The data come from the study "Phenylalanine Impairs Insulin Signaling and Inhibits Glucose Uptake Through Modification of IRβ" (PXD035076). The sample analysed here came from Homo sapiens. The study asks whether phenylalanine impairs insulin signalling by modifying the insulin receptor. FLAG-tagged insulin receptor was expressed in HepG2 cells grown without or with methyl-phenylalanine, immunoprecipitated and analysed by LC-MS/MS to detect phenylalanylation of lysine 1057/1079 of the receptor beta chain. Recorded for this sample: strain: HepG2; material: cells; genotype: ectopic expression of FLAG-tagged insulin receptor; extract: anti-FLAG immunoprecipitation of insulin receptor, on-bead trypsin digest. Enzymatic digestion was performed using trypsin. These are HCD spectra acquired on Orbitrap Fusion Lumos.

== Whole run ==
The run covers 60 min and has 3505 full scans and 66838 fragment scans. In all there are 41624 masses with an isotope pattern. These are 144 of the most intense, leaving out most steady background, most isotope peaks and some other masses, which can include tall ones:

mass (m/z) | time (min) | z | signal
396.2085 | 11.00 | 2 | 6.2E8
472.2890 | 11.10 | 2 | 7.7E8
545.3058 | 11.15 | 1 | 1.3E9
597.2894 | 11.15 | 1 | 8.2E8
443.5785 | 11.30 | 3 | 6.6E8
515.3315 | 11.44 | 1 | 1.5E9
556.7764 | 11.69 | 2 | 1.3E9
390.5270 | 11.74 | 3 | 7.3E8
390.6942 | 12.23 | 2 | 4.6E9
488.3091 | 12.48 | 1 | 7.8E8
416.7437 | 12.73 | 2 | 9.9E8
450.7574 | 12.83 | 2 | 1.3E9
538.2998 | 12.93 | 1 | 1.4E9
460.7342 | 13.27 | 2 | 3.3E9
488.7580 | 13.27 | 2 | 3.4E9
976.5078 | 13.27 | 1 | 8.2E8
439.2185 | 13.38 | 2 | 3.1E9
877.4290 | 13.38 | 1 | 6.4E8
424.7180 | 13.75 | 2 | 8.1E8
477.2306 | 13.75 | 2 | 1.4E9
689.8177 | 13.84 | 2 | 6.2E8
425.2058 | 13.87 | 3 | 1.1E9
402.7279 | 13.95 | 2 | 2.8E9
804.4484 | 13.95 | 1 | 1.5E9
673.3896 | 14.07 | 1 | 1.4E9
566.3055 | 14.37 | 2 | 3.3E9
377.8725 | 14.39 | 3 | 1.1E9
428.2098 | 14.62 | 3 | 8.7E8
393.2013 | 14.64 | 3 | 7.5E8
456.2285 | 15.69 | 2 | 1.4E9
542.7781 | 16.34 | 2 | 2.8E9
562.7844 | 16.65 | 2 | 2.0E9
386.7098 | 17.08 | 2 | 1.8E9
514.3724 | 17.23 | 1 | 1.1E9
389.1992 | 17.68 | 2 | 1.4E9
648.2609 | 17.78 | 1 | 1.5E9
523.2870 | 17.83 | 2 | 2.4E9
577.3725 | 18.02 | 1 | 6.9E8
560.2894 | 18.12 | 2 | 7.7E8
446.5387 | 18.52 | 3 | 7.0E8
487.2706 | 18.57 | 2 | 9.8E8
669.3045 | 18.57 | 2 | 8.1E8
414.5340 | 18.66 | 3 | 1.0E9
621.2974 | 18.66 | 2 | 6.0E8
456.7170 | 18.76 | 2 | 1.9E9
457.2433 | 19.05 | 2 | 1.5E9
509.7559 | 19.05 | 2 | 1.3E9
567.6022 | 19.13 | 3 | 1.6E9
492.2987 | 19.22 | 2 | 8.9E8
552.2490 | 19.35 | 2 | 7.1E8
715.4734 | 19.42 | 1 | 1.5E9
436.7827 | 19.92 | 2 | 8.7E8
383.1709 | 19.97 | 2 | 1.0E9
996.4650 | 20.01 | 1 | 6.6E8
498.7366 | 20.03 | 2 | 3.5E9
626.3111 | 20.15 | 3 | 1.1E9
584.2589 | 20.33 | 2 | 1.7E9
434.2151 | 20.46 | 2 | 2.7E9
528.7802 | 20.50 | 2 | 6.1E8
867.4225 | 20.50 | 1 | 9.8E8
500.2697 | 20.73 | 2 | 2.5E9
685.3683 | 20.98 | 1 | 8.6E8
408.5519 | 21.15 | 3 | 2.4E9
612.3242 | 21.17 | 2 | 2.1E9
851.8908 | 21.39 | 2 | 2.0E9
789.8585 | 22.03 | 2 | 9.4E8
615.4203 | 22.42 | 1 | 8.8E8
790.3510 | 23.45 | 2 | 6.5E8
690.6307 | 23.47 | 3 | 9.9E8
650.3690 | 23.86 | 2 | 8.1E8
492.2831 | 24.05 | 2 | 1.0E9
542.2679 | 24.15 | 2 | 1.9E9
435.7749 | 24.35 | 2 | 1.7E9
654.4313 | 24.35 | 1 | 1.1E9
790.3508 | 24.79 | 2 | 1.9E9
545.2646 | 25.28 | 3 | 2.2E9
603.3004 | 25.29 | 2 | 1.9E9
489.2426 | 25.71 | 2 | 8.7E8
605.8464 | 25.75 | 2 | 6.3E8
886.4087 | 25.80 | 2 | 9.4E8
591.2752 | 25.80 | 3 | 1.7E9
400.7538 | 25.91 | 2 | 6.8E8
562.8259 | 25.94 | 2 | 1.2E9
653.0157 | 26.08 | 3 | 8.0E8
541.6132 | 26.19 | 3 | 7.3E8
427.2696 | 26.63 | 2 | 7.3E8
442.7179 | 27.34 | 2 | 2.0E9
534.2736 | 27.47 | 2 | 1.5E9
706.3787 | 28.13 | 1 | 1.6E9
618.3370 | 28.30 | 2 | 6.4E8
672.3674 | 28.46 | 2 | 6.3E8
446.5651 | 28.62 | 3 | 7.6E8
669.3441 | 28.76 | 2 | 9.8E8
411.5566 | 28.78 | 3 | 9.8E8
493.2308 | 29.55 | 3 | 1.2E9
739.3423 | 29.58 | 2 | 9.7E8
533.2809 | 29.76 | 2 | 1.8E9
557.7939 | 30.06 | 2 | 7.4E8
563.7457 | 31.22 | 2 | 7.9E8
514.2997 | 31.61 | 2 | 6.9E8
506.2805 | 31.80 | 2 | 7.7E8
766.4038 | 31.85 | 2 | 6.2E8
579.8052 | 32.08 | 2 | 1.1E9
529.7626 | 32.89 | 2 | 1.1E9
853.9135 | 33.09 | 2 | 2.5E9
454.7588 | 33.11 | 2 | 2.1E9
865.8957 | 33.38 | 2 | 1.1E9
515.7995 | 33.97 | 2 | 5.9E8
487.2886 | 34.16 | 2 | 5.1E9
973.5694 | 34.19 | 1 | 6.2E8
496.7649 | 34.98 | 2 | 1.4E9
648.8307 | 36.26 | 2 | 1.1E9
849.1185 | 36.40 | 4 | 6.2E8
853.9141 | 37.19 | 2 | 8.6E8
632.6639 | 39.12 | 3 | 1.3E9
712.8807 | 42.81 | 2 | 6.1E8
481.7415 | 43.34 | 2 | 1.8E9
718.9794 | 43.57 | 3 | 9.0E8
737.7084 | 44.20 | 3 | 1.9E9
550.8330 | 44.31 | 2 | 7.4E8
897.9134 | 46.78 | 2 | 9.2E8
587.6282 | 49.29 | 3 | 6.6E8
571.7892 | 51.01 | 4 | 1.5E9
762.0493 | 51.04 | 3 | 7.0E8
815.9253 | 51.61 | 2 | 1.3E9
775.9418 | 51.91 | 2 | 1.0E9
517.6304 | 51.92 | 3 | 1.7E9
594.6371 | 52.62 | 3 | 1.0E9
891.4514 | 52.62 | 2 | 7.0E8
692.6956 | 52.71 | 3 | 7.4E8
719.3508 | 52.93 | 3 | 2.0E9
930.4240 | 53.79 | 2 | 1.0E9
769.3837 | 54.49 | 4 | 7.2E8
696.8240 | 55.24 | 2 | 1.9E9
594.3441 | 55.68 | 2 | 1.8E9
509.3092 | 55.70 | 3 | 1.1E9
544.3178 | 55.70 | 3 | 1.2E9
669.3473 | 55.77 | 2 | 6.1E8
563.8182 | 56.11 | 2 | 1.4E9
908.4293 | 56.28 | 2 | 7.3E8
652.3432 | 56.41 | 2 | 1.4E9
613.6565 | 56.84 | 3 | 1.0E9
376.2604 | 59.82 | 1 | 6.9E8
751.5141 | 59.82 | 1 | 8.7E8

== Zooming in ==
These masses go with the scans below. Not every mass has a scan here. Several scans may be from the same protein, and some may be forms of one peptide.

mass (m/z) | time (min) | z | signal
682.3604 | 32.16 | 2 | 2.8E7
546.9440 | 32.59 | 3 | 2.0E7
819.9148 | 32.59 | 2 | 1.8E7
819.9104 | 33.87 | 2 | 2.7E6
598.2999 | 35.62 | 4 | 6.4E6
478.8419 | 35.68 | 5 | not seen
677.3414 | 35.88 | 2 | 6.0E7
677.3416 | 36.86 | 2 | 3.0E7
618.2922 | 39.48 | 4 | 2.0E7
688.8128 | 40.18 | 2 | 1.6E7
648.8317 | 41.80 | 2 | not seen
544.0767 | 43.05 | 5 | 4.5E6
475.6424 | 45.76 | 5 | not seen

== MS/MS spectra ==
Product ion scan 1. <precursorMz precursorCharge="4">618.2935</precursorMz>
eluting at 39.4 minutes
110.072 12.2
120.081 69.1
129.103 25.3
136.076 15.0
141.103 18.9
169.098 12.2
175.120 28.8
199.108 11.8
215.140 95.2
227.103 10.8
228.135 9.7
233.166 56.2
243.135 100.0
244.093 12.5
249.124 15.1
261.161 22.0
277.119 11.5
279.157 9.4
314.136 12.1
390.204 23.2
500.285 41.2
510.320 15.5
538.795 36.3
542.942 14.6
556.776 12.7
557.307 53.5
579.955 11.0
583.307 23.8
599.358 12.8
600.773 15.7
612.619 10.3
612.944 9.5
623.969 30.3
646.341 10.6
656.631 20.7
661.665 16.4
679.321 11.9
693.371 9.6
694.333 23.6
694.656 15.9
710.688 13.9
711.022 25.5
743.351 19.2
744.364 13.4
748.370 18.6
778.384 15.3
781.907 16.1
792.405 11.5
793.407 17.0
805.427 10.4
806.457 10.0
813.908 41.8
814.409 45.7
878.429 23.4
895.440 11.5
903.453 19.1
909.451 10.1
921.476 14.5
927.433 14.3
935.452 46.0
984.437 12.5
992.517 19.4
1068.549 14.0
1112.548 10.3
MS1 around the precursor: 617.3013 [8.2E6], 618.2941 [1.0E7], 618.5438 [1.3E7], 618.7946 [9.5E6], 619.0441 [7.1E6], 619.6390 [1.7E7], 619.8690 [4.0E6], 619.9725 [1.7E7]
Marked peaks:
175.120  y1 +R
510.320  y4 +HVV
1112.548  y9
556.776  y9++
984.437  y16++
656.631  y16+++
743.351  y18+++ +FL
243.135  b2 +IE
390.204  b3 +F
778.384  y13-H3PO4++
813.908  y14-H3PO4++
878.429  y15-H3PO4++
935.452  y16-H3PO4++
215.140  a2
228.135  internal-LN
233.166  internal-FL-CO
244.093  internal-NE
249.124  internal-FT
261.161  internal-FL
277.119  internal-EF
110.072  imm H
120.081  imm F
814.409  y14-H3PO4++ M+1
Possible sequences:
* IEFLNEAS(ph)VM(ox)KGFTC(cam)HHVVR (confidence 0.95)
Source protein: Insulin receptor (INSR, P06213)

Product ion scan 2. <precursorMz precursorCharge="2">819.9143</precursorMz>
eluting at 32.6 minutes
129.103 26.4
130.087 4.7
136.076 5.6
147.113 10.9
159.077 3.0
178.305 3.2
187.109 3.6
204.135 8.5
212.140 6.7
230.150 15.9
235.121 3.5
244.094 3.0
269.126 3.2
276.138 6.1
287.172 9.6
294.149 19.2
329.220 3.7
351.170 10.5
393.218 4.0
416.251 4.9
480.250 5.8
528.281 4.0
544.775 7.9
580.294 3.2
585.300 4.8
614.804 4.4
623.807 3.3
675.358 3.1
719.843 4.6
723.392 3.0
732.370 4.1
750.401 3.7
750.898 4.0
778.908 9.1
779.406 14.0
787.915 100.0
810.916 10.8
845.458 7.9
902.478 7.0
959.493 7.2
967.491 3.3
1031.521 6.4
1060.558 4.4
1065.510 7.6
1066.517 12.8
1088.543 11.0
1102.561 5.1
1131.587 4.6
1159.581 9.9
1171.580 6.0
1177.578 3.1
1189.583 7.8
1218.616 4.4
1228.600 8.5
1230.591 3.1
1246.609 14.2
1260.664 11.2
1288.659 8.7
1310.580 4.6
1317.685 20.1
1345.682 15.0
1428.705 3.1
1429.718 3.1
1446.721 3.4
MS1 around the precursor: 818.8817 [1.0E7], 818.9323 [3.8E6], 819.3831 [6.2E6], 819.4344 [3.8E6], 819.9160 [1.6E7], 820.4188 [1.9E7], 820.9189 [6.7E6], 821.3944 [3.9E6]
Marked peaks:
147.113  y1 +K
294.149  y2 +M(ox)
393.218  y3 +V
480.250  y4 +S
585.300  b4
732.370  b5 +F
845.458  b6 +L
959.493  b7 +N
1088.543  b8 +E
544.775  b8++
1159.581  b9 +A
580.294  b9++
1246.609  b10 +S
623.807  b10++
1345.682  b11 +V
129.103  y1-H2O
130.087  y1-NH3
230.150  y2-CH4SO
276.138  y2-H2O
329.220  y3-CH4SO
416.251  y4-CH4SO
269.126  b2-NH3
1228.600  b10-H2O
614.804  b10-H2O++
1131.587  a9
1218.616  a10
1317.685  a11
787.915  prec-CH4SO++
810.916  prec-H2O++
Possible sequences:
* ERIE(cam)FLNEASVM(ox)K (confidence 0.55)
* E(cam)RIEFLNEASVM(ox)K (confidence 0.10)
The doubt is over which residue is modified.
Source protein: Insulin receptor (INSR, P06213) (or a close relative), if the peptide is right

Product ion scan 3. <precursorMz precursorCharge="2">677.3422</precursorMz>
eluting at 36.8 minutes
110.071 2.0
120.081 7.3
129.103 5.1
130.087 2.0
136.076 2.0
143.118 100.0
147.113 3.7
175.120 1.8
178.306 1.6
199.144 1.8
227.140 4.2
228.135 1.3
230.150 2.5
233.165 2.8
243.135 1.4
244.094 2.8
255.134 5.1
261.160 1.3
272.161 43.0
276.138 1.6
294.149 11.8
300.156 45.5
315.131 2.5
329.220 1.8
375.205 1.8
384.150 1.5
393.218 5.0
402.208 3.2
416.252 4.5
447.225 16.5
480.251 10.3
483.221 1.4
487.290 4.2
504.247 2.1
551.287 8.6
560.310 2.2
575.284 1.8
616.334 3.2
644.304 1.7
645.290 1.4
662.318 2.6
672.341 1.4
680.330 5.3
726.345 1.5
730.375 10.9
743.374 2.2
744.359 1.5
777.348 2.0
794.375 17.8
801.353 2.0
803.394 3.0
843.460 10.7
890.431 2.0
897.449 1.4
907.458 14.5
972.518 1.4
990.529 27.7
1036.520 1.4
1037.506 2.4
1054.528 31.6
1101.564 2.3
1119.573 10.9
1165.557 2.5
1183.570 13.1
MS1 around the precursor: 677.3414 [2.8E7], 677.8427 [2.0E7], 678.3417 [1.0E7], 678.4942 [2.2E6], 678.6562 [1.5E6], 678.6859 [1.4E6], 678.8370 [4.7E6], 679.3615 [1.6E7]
Marked peaks:
147.113  y1 +K
294.149  y2 +M(ox)
393.218  y3 +V
480.251  y4 +S
551.287  y5 +A
680.330  y6 +E
794.375  y7 +N
907.458  y8 +L
1054.528  y9 +F
1183.570  y10 +E
300.156  b2 +(cam)-IE
447.225  b3 +F
560.310  b4 +L
803.394  b6 +NE
129.103  y1-H2O
130.087  y1-NH3
230.150  y2-CH4SO
276.138  y2-H2O
329.220  y3-CH4SO
375.205  y3-H2O
416.252  y4-CH4SO
487.290  y5-CH4SO
616.334  y6-CH4SO
662.318  y6-H2O
730.375  y7-CH4SO
777.348  y7-NH3
843.460  y8-CH4SO
890.431  y8-NH3
990.529  y9-CH4SO
1036.520  y9-H2O
1037.506  y9-NH3
1119.573  y10-CH4SO
1165.557  y10-H2O
143.118  a1
272.161  a2
228.135  internal-LN
233.165  internal-FL-CO
244.094  internal-NE
261.160  internal-FL
315.131  internal-NEA
504.247  internal-EFLN
120.081  imm F
Possible sequences:
* (cam)-IEFLNEASVM(ox)K (confidence 0.80)
Source protein: Insulin receptor (INSR, P06213) (or a close relative), if the peptide is right

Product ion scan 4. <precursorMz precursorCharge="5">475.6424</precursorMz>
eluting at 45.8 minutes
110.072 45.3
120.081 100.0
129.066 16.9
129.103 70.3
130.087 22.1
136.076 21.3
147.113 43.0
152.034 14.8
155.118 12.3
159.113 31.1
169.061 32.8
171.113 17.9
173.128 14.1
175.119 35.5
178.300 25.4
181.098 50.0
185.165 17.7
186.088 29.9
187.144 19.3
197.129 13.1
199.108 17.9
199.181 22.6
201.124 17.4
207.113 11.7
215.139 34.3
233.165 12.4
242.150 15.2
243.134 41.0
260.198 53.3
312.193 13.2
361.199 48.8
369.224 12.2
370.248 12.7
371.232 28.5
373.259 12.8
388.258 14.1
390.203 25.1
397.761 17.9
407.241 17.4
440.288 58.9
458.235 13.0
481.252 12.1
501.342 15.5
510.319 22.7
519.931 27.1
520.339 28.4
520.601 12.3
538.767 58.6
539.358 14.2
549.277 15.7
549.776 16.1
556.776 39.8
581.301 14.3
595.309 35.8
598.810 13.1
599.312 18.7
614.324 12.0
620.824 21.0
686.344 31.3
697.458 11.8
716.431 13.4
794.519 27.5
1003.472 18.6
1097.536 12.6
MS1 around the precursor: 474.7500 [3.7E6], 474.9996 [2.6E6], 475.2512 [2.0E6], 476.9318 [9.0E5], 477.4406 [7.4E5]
Relative to scan 1, the neutral mass is about 95.97 Da lighter. Shared peaks include that scan's b2, b3, y1, y4 and y9++.
Marked peaks:
175.119  y1 +R
373.259  y3 +VV
510.319  y4 +H
556.776  y9++
620.824  y10++ +K
686.344  y11++ +M
519.931  y13+++ +SV
243.134  b2 +IE
390.203  b3 +F
215.139  a2
110.072  imm H
120.081  imm F
Possible sequences:
* IEFLNEASVMKGFTC(cam)HHVVR (confidence 0.90)
Source protein: Insulin receptor (INSR, P06213)

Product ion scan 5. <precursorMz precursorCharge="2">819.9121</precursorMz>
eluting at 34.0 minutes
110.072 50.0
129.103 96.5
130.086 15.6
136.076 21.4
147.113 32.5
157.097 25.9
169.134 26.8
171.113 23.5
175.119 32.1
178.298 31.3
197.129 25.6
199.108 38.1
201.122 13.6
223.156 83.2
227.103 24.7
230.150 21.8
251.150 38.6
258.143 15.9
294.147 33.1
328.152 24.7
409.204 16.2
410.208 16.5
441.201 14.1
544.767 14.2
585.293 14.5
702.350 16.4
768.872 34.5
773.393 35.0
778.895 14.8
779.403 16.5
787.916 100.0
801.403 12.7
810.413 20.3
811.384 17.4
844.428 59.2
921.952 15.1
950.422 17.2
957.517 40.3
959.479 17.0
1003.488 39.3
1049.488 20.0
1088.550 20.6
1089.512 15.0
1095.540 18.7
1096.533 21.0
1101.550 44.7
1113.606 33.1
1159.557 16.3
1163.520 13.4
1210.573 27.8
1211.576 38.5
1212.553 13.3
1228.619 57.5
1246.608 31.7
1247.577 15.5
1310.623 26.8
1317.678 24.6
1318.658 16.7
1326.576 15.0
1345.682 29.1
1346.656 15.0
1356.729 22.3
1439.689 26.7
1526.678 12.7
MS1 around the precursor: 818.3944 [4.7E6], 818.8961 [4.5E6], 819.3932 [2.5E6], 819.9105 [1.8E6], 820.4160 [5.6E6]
Marked peaks:
147.113  y1 +K
294.147  y2 +M(ox)
585.293  b4
959.479  b7 +FLN
1088.550  b8 +E
544.767  b8++
1159.557  b9 +A
1246.608  b10 +S
1345.682  b11 +V
129.103  y1-H2O
130.086  y1-NH3
230.150  y2-CH4SO
1228.619  b10-H2O
1317.678  a11
811.384  prec-NH3++
Possible sequences:
* E(cam)RIEFLNEASVM(ox)K (confidence 0.25)
* ERIE(cam)FLNEASVM(ox)K (confidence 0.10)
The doubt is over which residue is modified.
Source protein: Insulin receptor (INSR, P06213) (or a close relative), if the peptide is right

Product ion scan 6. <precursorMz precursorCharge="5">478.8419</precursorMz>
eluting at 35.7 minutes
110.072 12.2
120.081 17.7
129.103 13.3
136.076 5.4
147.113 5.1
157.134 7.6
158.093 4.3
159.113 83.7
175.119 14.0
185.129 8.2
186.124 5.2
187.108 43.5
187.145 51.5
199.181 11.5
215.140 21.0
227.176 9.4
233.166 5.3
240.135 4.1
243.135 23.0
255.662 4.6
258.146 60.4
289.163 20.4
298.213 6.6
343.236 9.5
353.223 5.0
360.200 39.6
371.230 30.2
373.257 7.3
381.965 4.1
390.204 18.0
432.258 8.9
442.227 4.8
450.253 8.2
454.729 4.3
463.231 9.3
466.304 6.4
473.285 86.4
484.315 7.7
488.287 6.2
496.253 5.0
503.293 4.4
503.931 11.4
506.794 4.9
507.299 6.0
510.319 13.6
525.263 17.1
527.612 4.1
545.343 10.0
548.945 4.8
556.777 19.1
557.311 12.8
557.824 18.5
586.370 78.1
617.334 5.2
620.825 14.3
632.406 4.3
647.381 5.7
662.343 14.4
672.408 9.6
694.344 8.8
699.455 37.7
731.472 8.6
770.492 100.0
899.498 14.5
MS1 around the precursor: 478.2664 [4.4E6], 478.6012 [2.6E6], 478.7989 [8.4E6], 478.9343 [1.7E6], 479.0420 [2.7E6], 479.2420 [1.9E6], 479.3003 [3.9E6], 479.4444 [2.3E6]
Against scan 4, the neutral mass is about 16.00 Da heavier. Recurring here: that scan's b2, b3, y1, y3, y4, y9++ and y10++. Shifted by that mass, divided by the ion's charge: scan 4's y11++ to 694.344, y13+++ to 525.263.
Marked peaks:
175.119  y1 +R
373.257  y3 +VV
510.319  y4 +H
255.662  y4++
647.381  y5 +H
454.729  y7++ +TC(cam)
556.777  y9++ +GF
620.825  y10++ +K
694.344  y11++ +M(ox)
463.231  y11+++
496.253  y12+++ +V
525.263  y13+++ +S
548.945  y14+++ +A
243.135  b2 +IE
390.204  b3 +F
503.293  b4 +L
617.334  b5 +N
158.093  y1-NH3
662.343  y11-CH4SO++
215.140  a2
110.072  imm H
120.081  imm F
Possible sequences:
* IEFLNEASVM(ox)KGFTC(cam)HHVVR (confidence 0.99)
Source protein: Insulin receptor (INSR, P06213)
Probably co-isolated: SVALILAGGR (2+, m/z 478.80): b2 187.108, b3 258.146, y3 289.163, y4 360.200, b4 371.230, y5 473.285, b5 484.315, y6 586.370, y7 699.455, y8 770.492

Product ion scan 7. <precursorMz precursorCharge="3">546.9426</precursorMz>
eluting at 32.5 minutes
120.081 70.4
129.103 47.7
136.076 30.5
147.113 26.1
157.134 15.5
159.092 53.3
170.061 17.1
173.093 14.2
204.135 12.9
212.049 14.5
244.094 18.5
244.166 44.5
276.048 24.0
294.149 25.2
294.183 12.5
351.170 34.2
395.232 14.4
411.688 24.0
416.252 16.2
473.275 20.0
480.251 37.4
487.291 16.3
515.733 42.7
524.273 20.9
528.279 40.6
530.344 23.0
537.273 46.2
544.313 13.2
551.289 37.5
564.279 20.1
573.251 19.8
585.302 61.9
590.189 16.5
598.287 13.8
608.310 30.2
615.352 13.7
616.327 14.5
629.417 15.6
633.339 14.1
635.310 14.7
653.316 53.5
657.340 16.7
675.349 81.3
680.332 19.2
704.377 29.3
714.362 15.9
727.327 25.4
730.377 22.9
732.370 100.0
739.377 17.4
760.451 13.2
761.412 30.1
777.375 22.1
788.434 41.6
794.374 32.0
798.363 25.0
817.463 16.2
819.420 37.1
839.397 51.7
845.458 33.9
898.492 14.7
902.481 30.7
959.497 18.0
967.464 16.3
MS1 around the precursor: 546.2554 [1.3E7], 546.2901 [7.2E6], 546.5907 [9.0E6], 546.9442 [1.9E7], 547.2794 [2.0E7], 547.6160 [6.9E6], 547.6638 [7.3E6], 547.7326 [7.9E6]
Marked peaks:
147.113  y1 +K
294.149  y2 +M(ox)
480.251  y4 +SV
551.289  y5 +A
680.332  y6 +E
794.374  y7 +N
585.302  b4
732.370  b5 +F
845.458  b6 +L
959.497  b7 +N
129.103  y1-H2O
416.252  y4-CH4SO
487.291  y5-CH4SO
730.377  y7-CH4SO
714.362  b5-H2O
704.377  a5
817.463  a6
120.081  imm F
Possible sequences:
* E(cam)RIEFLNEASVM(ox)K (confidence 0.40)
* ERIE(cam)FLNEASVM(ox)K (confidence 0.30)
The doubt is over which residue is modified.
Source protein: Insulin receptor (INSR, P06213) (or a close relative), if the peptide is right

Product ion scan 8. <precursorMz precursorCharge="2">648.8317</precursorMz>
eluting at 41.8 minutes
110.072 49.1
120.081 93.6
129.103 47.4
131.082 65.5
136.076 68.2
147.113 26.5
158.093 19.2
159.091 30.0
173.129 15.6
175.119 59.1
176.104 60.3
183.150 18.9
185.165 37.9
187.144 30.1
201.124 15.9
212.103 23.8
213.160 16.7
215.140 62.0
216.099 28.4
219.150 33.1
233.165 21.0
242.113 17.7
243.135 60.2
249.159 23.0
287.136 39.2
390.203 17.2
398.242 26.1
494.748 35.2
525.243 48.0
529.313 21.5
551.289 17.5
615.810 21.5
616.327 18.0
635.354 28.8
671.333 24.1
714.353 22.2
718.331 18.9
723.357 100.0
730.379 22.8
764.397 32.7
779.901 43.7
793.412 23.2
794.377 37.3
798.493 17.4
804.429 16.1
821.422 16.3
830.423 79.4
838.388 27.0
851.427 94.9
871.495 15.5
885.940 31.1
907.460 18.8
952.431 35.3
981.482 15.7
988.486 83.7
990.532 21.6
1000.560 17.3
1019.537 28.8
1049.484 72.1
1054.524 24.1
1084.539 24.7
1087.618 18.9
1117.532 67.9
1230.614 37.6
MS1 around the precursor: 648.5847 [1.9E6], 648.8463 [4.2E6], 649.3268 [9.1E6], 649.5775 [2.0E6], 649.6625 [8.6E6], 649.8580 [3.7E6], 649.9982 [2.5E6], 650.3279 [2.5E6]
Marked peaks:
147.113  y1 +K
551.289  y5
794.377  y7 +NE
907.460  y8 +L
1054.524  y9 +F
243.135  b2 +IE
390.203  b3 +F
129.103  y1-H2O
616.327  y6-CH4SO
730.379  y7-CH4SO
990.532  y9-CH4SO
215.140  a2
120.081  imm F
Possible sequences:
* IEFLNEASVM(ox)K (confidence 0.99)
Source protein: Insulin receptor (INSR, P06213) (or a close relative)

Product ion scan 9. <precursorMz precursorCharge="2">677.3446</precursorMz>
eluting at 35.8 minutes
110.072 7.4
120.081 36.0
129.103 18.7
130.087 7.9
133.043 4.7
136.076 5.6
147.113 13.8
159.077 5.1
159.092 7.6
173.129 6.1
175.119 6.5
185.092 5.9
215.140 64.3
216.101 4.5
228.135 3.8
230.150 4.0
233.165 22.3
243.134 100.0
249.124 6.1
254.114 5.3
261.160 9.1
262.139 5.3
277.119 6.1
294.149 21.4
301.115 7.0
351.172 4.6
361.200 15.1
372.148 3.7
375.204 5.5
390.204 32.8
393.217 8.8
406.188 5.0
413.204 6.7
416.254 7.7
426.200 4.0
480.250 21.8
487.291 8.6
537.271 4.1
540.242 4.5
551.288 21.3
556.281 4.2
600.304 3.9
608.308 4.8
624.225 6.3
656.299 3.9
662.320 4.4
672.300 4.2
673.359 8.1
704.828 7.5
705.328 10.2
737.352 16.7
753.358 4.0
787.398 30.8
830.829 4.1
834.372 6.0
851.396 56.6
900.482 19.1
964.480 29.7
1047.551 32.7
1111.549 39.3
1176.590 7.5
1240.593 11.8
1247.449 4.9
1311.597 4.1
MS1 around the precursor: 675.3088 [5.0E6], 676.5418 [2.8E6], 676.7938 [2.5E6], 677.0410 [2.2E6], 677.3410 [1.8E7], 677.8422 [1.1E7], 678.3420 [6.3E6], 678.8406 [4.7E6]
Relative to scan 8, the neutral mass is about 57.03 Da heavier. Shared peaks include that scan's b2, b3, y1 and y5. Shifted by that mass: scan 8's y7 to 851.396, y8 to 964.480, y9 to 1111.549.
Marked peaks:
147.113  y1 +K
294.149  y2 +M(ox)
393.217  y3 +V
480.250  y4 +S
551.288  y5 +A
737.352  y6 +E(cam)
851.396  y7 +N
426.200  y7++
964.480  y8 +L
1111.549  y9 +F
556.281  y9++
1240.593  y10 +E
243.134  b2 +IE
390.204  b3 +F
129.103  y1-H2O
130.087  y1-NH3
230.150  y2-CH4SO
277.119  y2-NH3
375.204  y3-H2O
416.254  y4-CH4SO
487.291  y5-CH4SO
787.398  y7-CH4SO
834.372  y7-NH3
900.482  y8-CH4SO
1047.551  y9-CH4SO
1176.590  y10-CH4SO
600.304  b5-NH3
215.140  a2
159.077  internal-AS
228.135  internal-LN
233.165  internal-FL-CO
261.160  internal-FL
301.115  internal-NE(cam)
120.081  imm F
Possible sequences:
* IEFLNE(cam)ASVM(ox)K (confidence 0.75)
Source protein: Insulin receptor (INSR, P06213) (or a close relative), if the peptide is right

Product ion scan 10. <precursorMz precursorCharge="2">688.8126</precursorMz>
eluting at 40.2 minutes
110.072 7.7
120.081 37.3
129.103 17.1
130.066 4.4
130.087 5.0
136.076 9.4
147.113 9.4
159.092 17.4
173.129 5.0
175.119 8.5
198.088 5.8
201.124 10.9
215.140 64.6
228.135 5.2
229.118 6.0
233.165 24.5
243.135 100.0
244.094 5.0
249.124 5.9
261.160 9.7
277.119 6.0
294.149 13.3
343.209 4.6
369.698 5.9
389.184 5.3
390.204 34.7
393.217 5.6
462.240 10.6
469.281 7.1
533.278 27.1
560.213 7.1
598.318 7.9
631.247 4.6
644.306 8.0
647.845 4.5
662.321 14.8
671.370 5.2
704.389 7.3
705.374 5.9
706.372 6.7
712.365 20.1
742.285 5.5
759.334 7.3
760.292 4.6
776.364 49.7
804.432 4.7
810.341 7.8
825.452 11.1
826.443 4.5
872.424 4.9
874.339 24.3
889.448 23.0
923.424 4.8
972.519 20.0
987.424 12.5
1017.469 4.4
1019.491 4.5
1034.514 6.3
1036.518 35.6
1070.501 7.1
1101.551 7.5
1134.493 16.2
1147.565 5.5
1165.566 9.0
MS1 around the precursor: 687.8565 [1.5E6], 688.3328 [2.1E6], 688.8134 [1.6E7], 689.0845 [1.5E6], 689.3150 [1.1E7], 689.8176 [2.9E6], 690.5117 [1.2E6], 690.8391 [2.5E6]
Against scan 8, the neutral mass is about 79.96 Da heavier. The peaks in common include that scan's b2, b3 and y1. Shifted by that mass: scan 8's y5 to 631.247, y7 to 874.339, y8 to 987.424, y9 to 1134.493.
Marked peaks:
147.113  y1 +K
294.149  y2 +M(ox)
393.217  y3 +V
560.213  y4 +S(ph)
631.247  y5 +A
760.292  y6 +E
874.339  y7 +N
987.424  y8 +L
1134.493  y9 +F
243.135  b2 +IE
390.204  b3 +F
129.103  y1-H2O
130.087  y1-NH3
277.119  y2-NH3
462.240  y4-H3PO4
533.278  y5-H3PO4
662.321  y6-H3PO4
742.285  y6-H2O
776.364  y7-H3PO4
810.341  y7-CH4SO
889.448  y8-H3PO4
923.424  y8-CH4SO
1036.518  y9-H3PO4
1070.501  y9-CH4SO
1165.566  y10-H3PO4
215.140  a2
228.135  internal-LN
233.165  internal-FL-CO
244.094  internal-NE
261.160  internal-FL
120.081  imm F
Possible sequences:
* IEFLNEAS(ph)VM(ox)K (confidence 0.99)
Source protein: Insulin receptor (INSR, P06213) (or a close relative)

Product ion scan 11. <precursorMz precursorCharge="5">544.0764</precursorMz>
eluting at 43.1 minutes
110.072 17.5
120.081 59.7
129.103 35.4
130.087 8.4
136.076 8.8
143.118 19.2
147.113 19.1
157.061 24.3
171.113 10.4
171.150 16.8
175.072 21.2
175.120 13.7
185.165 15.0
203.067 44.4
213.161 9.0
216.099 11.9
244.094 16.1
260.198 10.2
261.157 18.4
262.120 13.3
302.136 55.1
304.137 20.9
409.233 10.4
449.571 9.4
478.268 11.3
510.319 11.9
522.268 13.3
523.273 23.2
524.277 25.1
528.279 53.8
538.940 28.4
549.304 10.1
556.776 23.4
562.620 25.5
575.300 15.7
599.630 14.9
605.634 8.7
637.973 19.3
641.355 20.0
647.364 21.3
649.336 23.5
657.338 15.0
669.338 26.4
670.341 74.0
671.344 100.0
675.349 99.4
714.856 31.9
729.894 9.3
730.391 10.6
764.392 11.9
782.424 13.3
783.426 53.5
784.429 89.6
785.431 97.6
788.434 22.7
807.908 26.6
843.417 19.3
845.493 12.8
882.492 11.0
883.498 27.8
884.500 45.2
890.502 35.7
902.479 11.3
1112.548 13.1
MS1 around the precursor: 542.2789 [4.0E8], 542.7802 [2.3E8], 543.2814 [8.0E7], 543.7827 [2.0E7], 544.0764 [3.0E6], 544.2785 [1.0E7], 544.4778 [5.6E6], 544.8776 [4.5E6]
Compared with scan 4, this peptide measures about 342.17 Da heavier. Shared peaks include scan 4's y1, y4 and y9++.
Marked peaks:
175.120  y1 +R
510.319  y4 +HVV
1112.548  y9
556.776  y9++
649.336  y10++ +K(cam)
714.856  y11++ +M
764.392  y12++ +V
807.908  y13++ +S
538.940  y13+++
562.620  y14+++ +A
605.634  y15+++ +E
528.279  b4
675.349  b5 +F
788.434  b6 +L
902.479  b7 +N
657.338  b5-H2O
110.072  imm H
120.081  imm F
Possible sequences:
* ERIEFLNEASVMK(cam)GFTC(cam)HHVVR (confidence 0.70)
Source protein: Insulin receptor (INSR, P06213), if the peptide is right

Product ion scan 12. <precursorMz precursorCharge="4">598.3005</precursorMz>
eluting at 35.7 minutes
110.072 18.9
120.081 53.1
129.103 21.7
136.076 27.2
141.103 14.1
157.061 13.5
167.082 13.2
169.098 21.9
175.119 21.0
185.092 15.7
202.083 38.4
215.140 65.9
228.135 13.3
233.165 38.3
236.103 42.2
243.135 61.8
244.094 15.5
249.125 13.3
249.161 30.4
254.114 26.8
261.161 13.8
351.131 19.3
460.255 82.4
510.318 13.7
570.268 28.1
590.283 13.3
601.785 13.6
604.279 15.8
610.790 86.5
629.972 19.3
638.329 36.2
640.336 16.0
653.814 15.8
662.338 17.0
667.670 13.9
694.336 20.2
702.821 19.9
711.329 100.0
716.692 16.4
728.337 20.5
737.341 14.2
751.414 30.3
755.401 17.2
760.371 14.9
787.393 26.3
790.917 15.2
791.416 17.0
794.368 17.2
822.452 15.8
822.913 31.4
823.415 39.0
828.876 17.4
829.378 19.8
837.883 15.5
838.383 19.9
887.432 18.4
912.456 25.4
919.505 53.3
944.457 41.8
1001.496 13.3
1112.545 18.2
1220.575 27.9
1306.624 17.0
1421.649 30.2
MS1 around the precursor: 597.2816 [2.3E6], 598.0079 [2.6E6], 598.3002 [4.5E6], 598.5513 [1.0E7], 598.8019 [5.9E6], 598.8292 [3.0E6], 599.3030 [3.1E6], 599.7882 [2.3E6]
Same neutral mass as scan 6, at another charge and at about the same time. Recurring here: scan 6's b2, y1, y4 and y11++.
Marked peaks:
175.119  y1 +R
510.318  y4 +HVV
1112.545  y9
694.336  y11++ +M(ox)K
787.393  y13++ +SV
822.913  y14++ +A
887.432  y15++ +E
944.457  y16++ +N
629.972  y16+++
667.670  y17+++ +L
716.692  y18+++ +F
243.135  b2 +IE
790.917  y14-CH4SO++
912.456  y16-CH4SO++
215.140  a2
110.072  imm H
120.081  imm F
791.416  y14-CH4SO++ M+1
823.415  y14++ M+1
Possible sequences:
* IEFLNEASVM(ox)KGFTC(cam)HHVVR (confidence 0.99)
Source protein: Insulin receptor (INSR, P06213)

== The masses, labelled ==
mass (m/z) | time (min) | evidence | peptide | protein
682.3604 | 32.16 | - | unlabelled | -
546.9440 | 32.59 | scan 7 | E(cam)RIEFLNEASVM(ox)K (only a guess) | INSR (or a close relative), if the peptide is right
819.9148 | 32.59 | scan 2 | ERIE(cam)FLNEASVM(ox)K (uncertain) | INSR (or a close relative), if the peptide is right
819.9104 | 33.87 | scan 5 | E(cam)RIEFLNEASVM(ox)K (only a guess) | INSR (or a close relative), if the peptide is right
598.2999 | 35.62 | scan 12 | IEFLNEASVM(ox)KGFTC(cam)HHVVR | INSR
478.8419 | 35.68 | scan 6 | IEFLNEASVM(ox)KGFTC(cam)HHVVR | INSR
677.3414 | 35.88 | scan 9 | IEFLNE(cam)ASVM(ox)K (uncertain) | INSR (or a close relative), if the peptide is right
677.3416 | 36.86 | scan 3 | (cam)-IEFLNEASVM(ox)K (uncertain) | INSR (or a close relative), if the peptide is right
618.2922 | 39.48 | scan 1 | IEFLNEAS(ph)VM(ox)KGFTC(cam)HHVVR | INSR
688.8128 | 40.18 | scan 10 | IEFLNEAS(ph)VM(ox)K | INSR (or a close relative)
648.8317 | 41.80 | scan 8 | IEFLNEASVM(ox)K | INSR (or a close relative)
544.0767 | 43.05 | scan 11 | ERIEFLNEASVMK(cam)GFTC(cam)HHVVR (uncertain) | INSR, if the peptide is right
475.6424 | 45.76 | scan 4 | IEFLNEASVMKGFTC(cam)HHVVR | INSR

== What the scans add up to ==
- Scans 1, 4, 6, 8, 10 and 12: 2 peptides of Insulin receptor (INSR, P06213). These scans cover residues 1069-1088 of its 1382 residues. 1 of the peptides could also come from a close relative. Scans 2, 3, 5, 7, 9 and 11 may belong here too.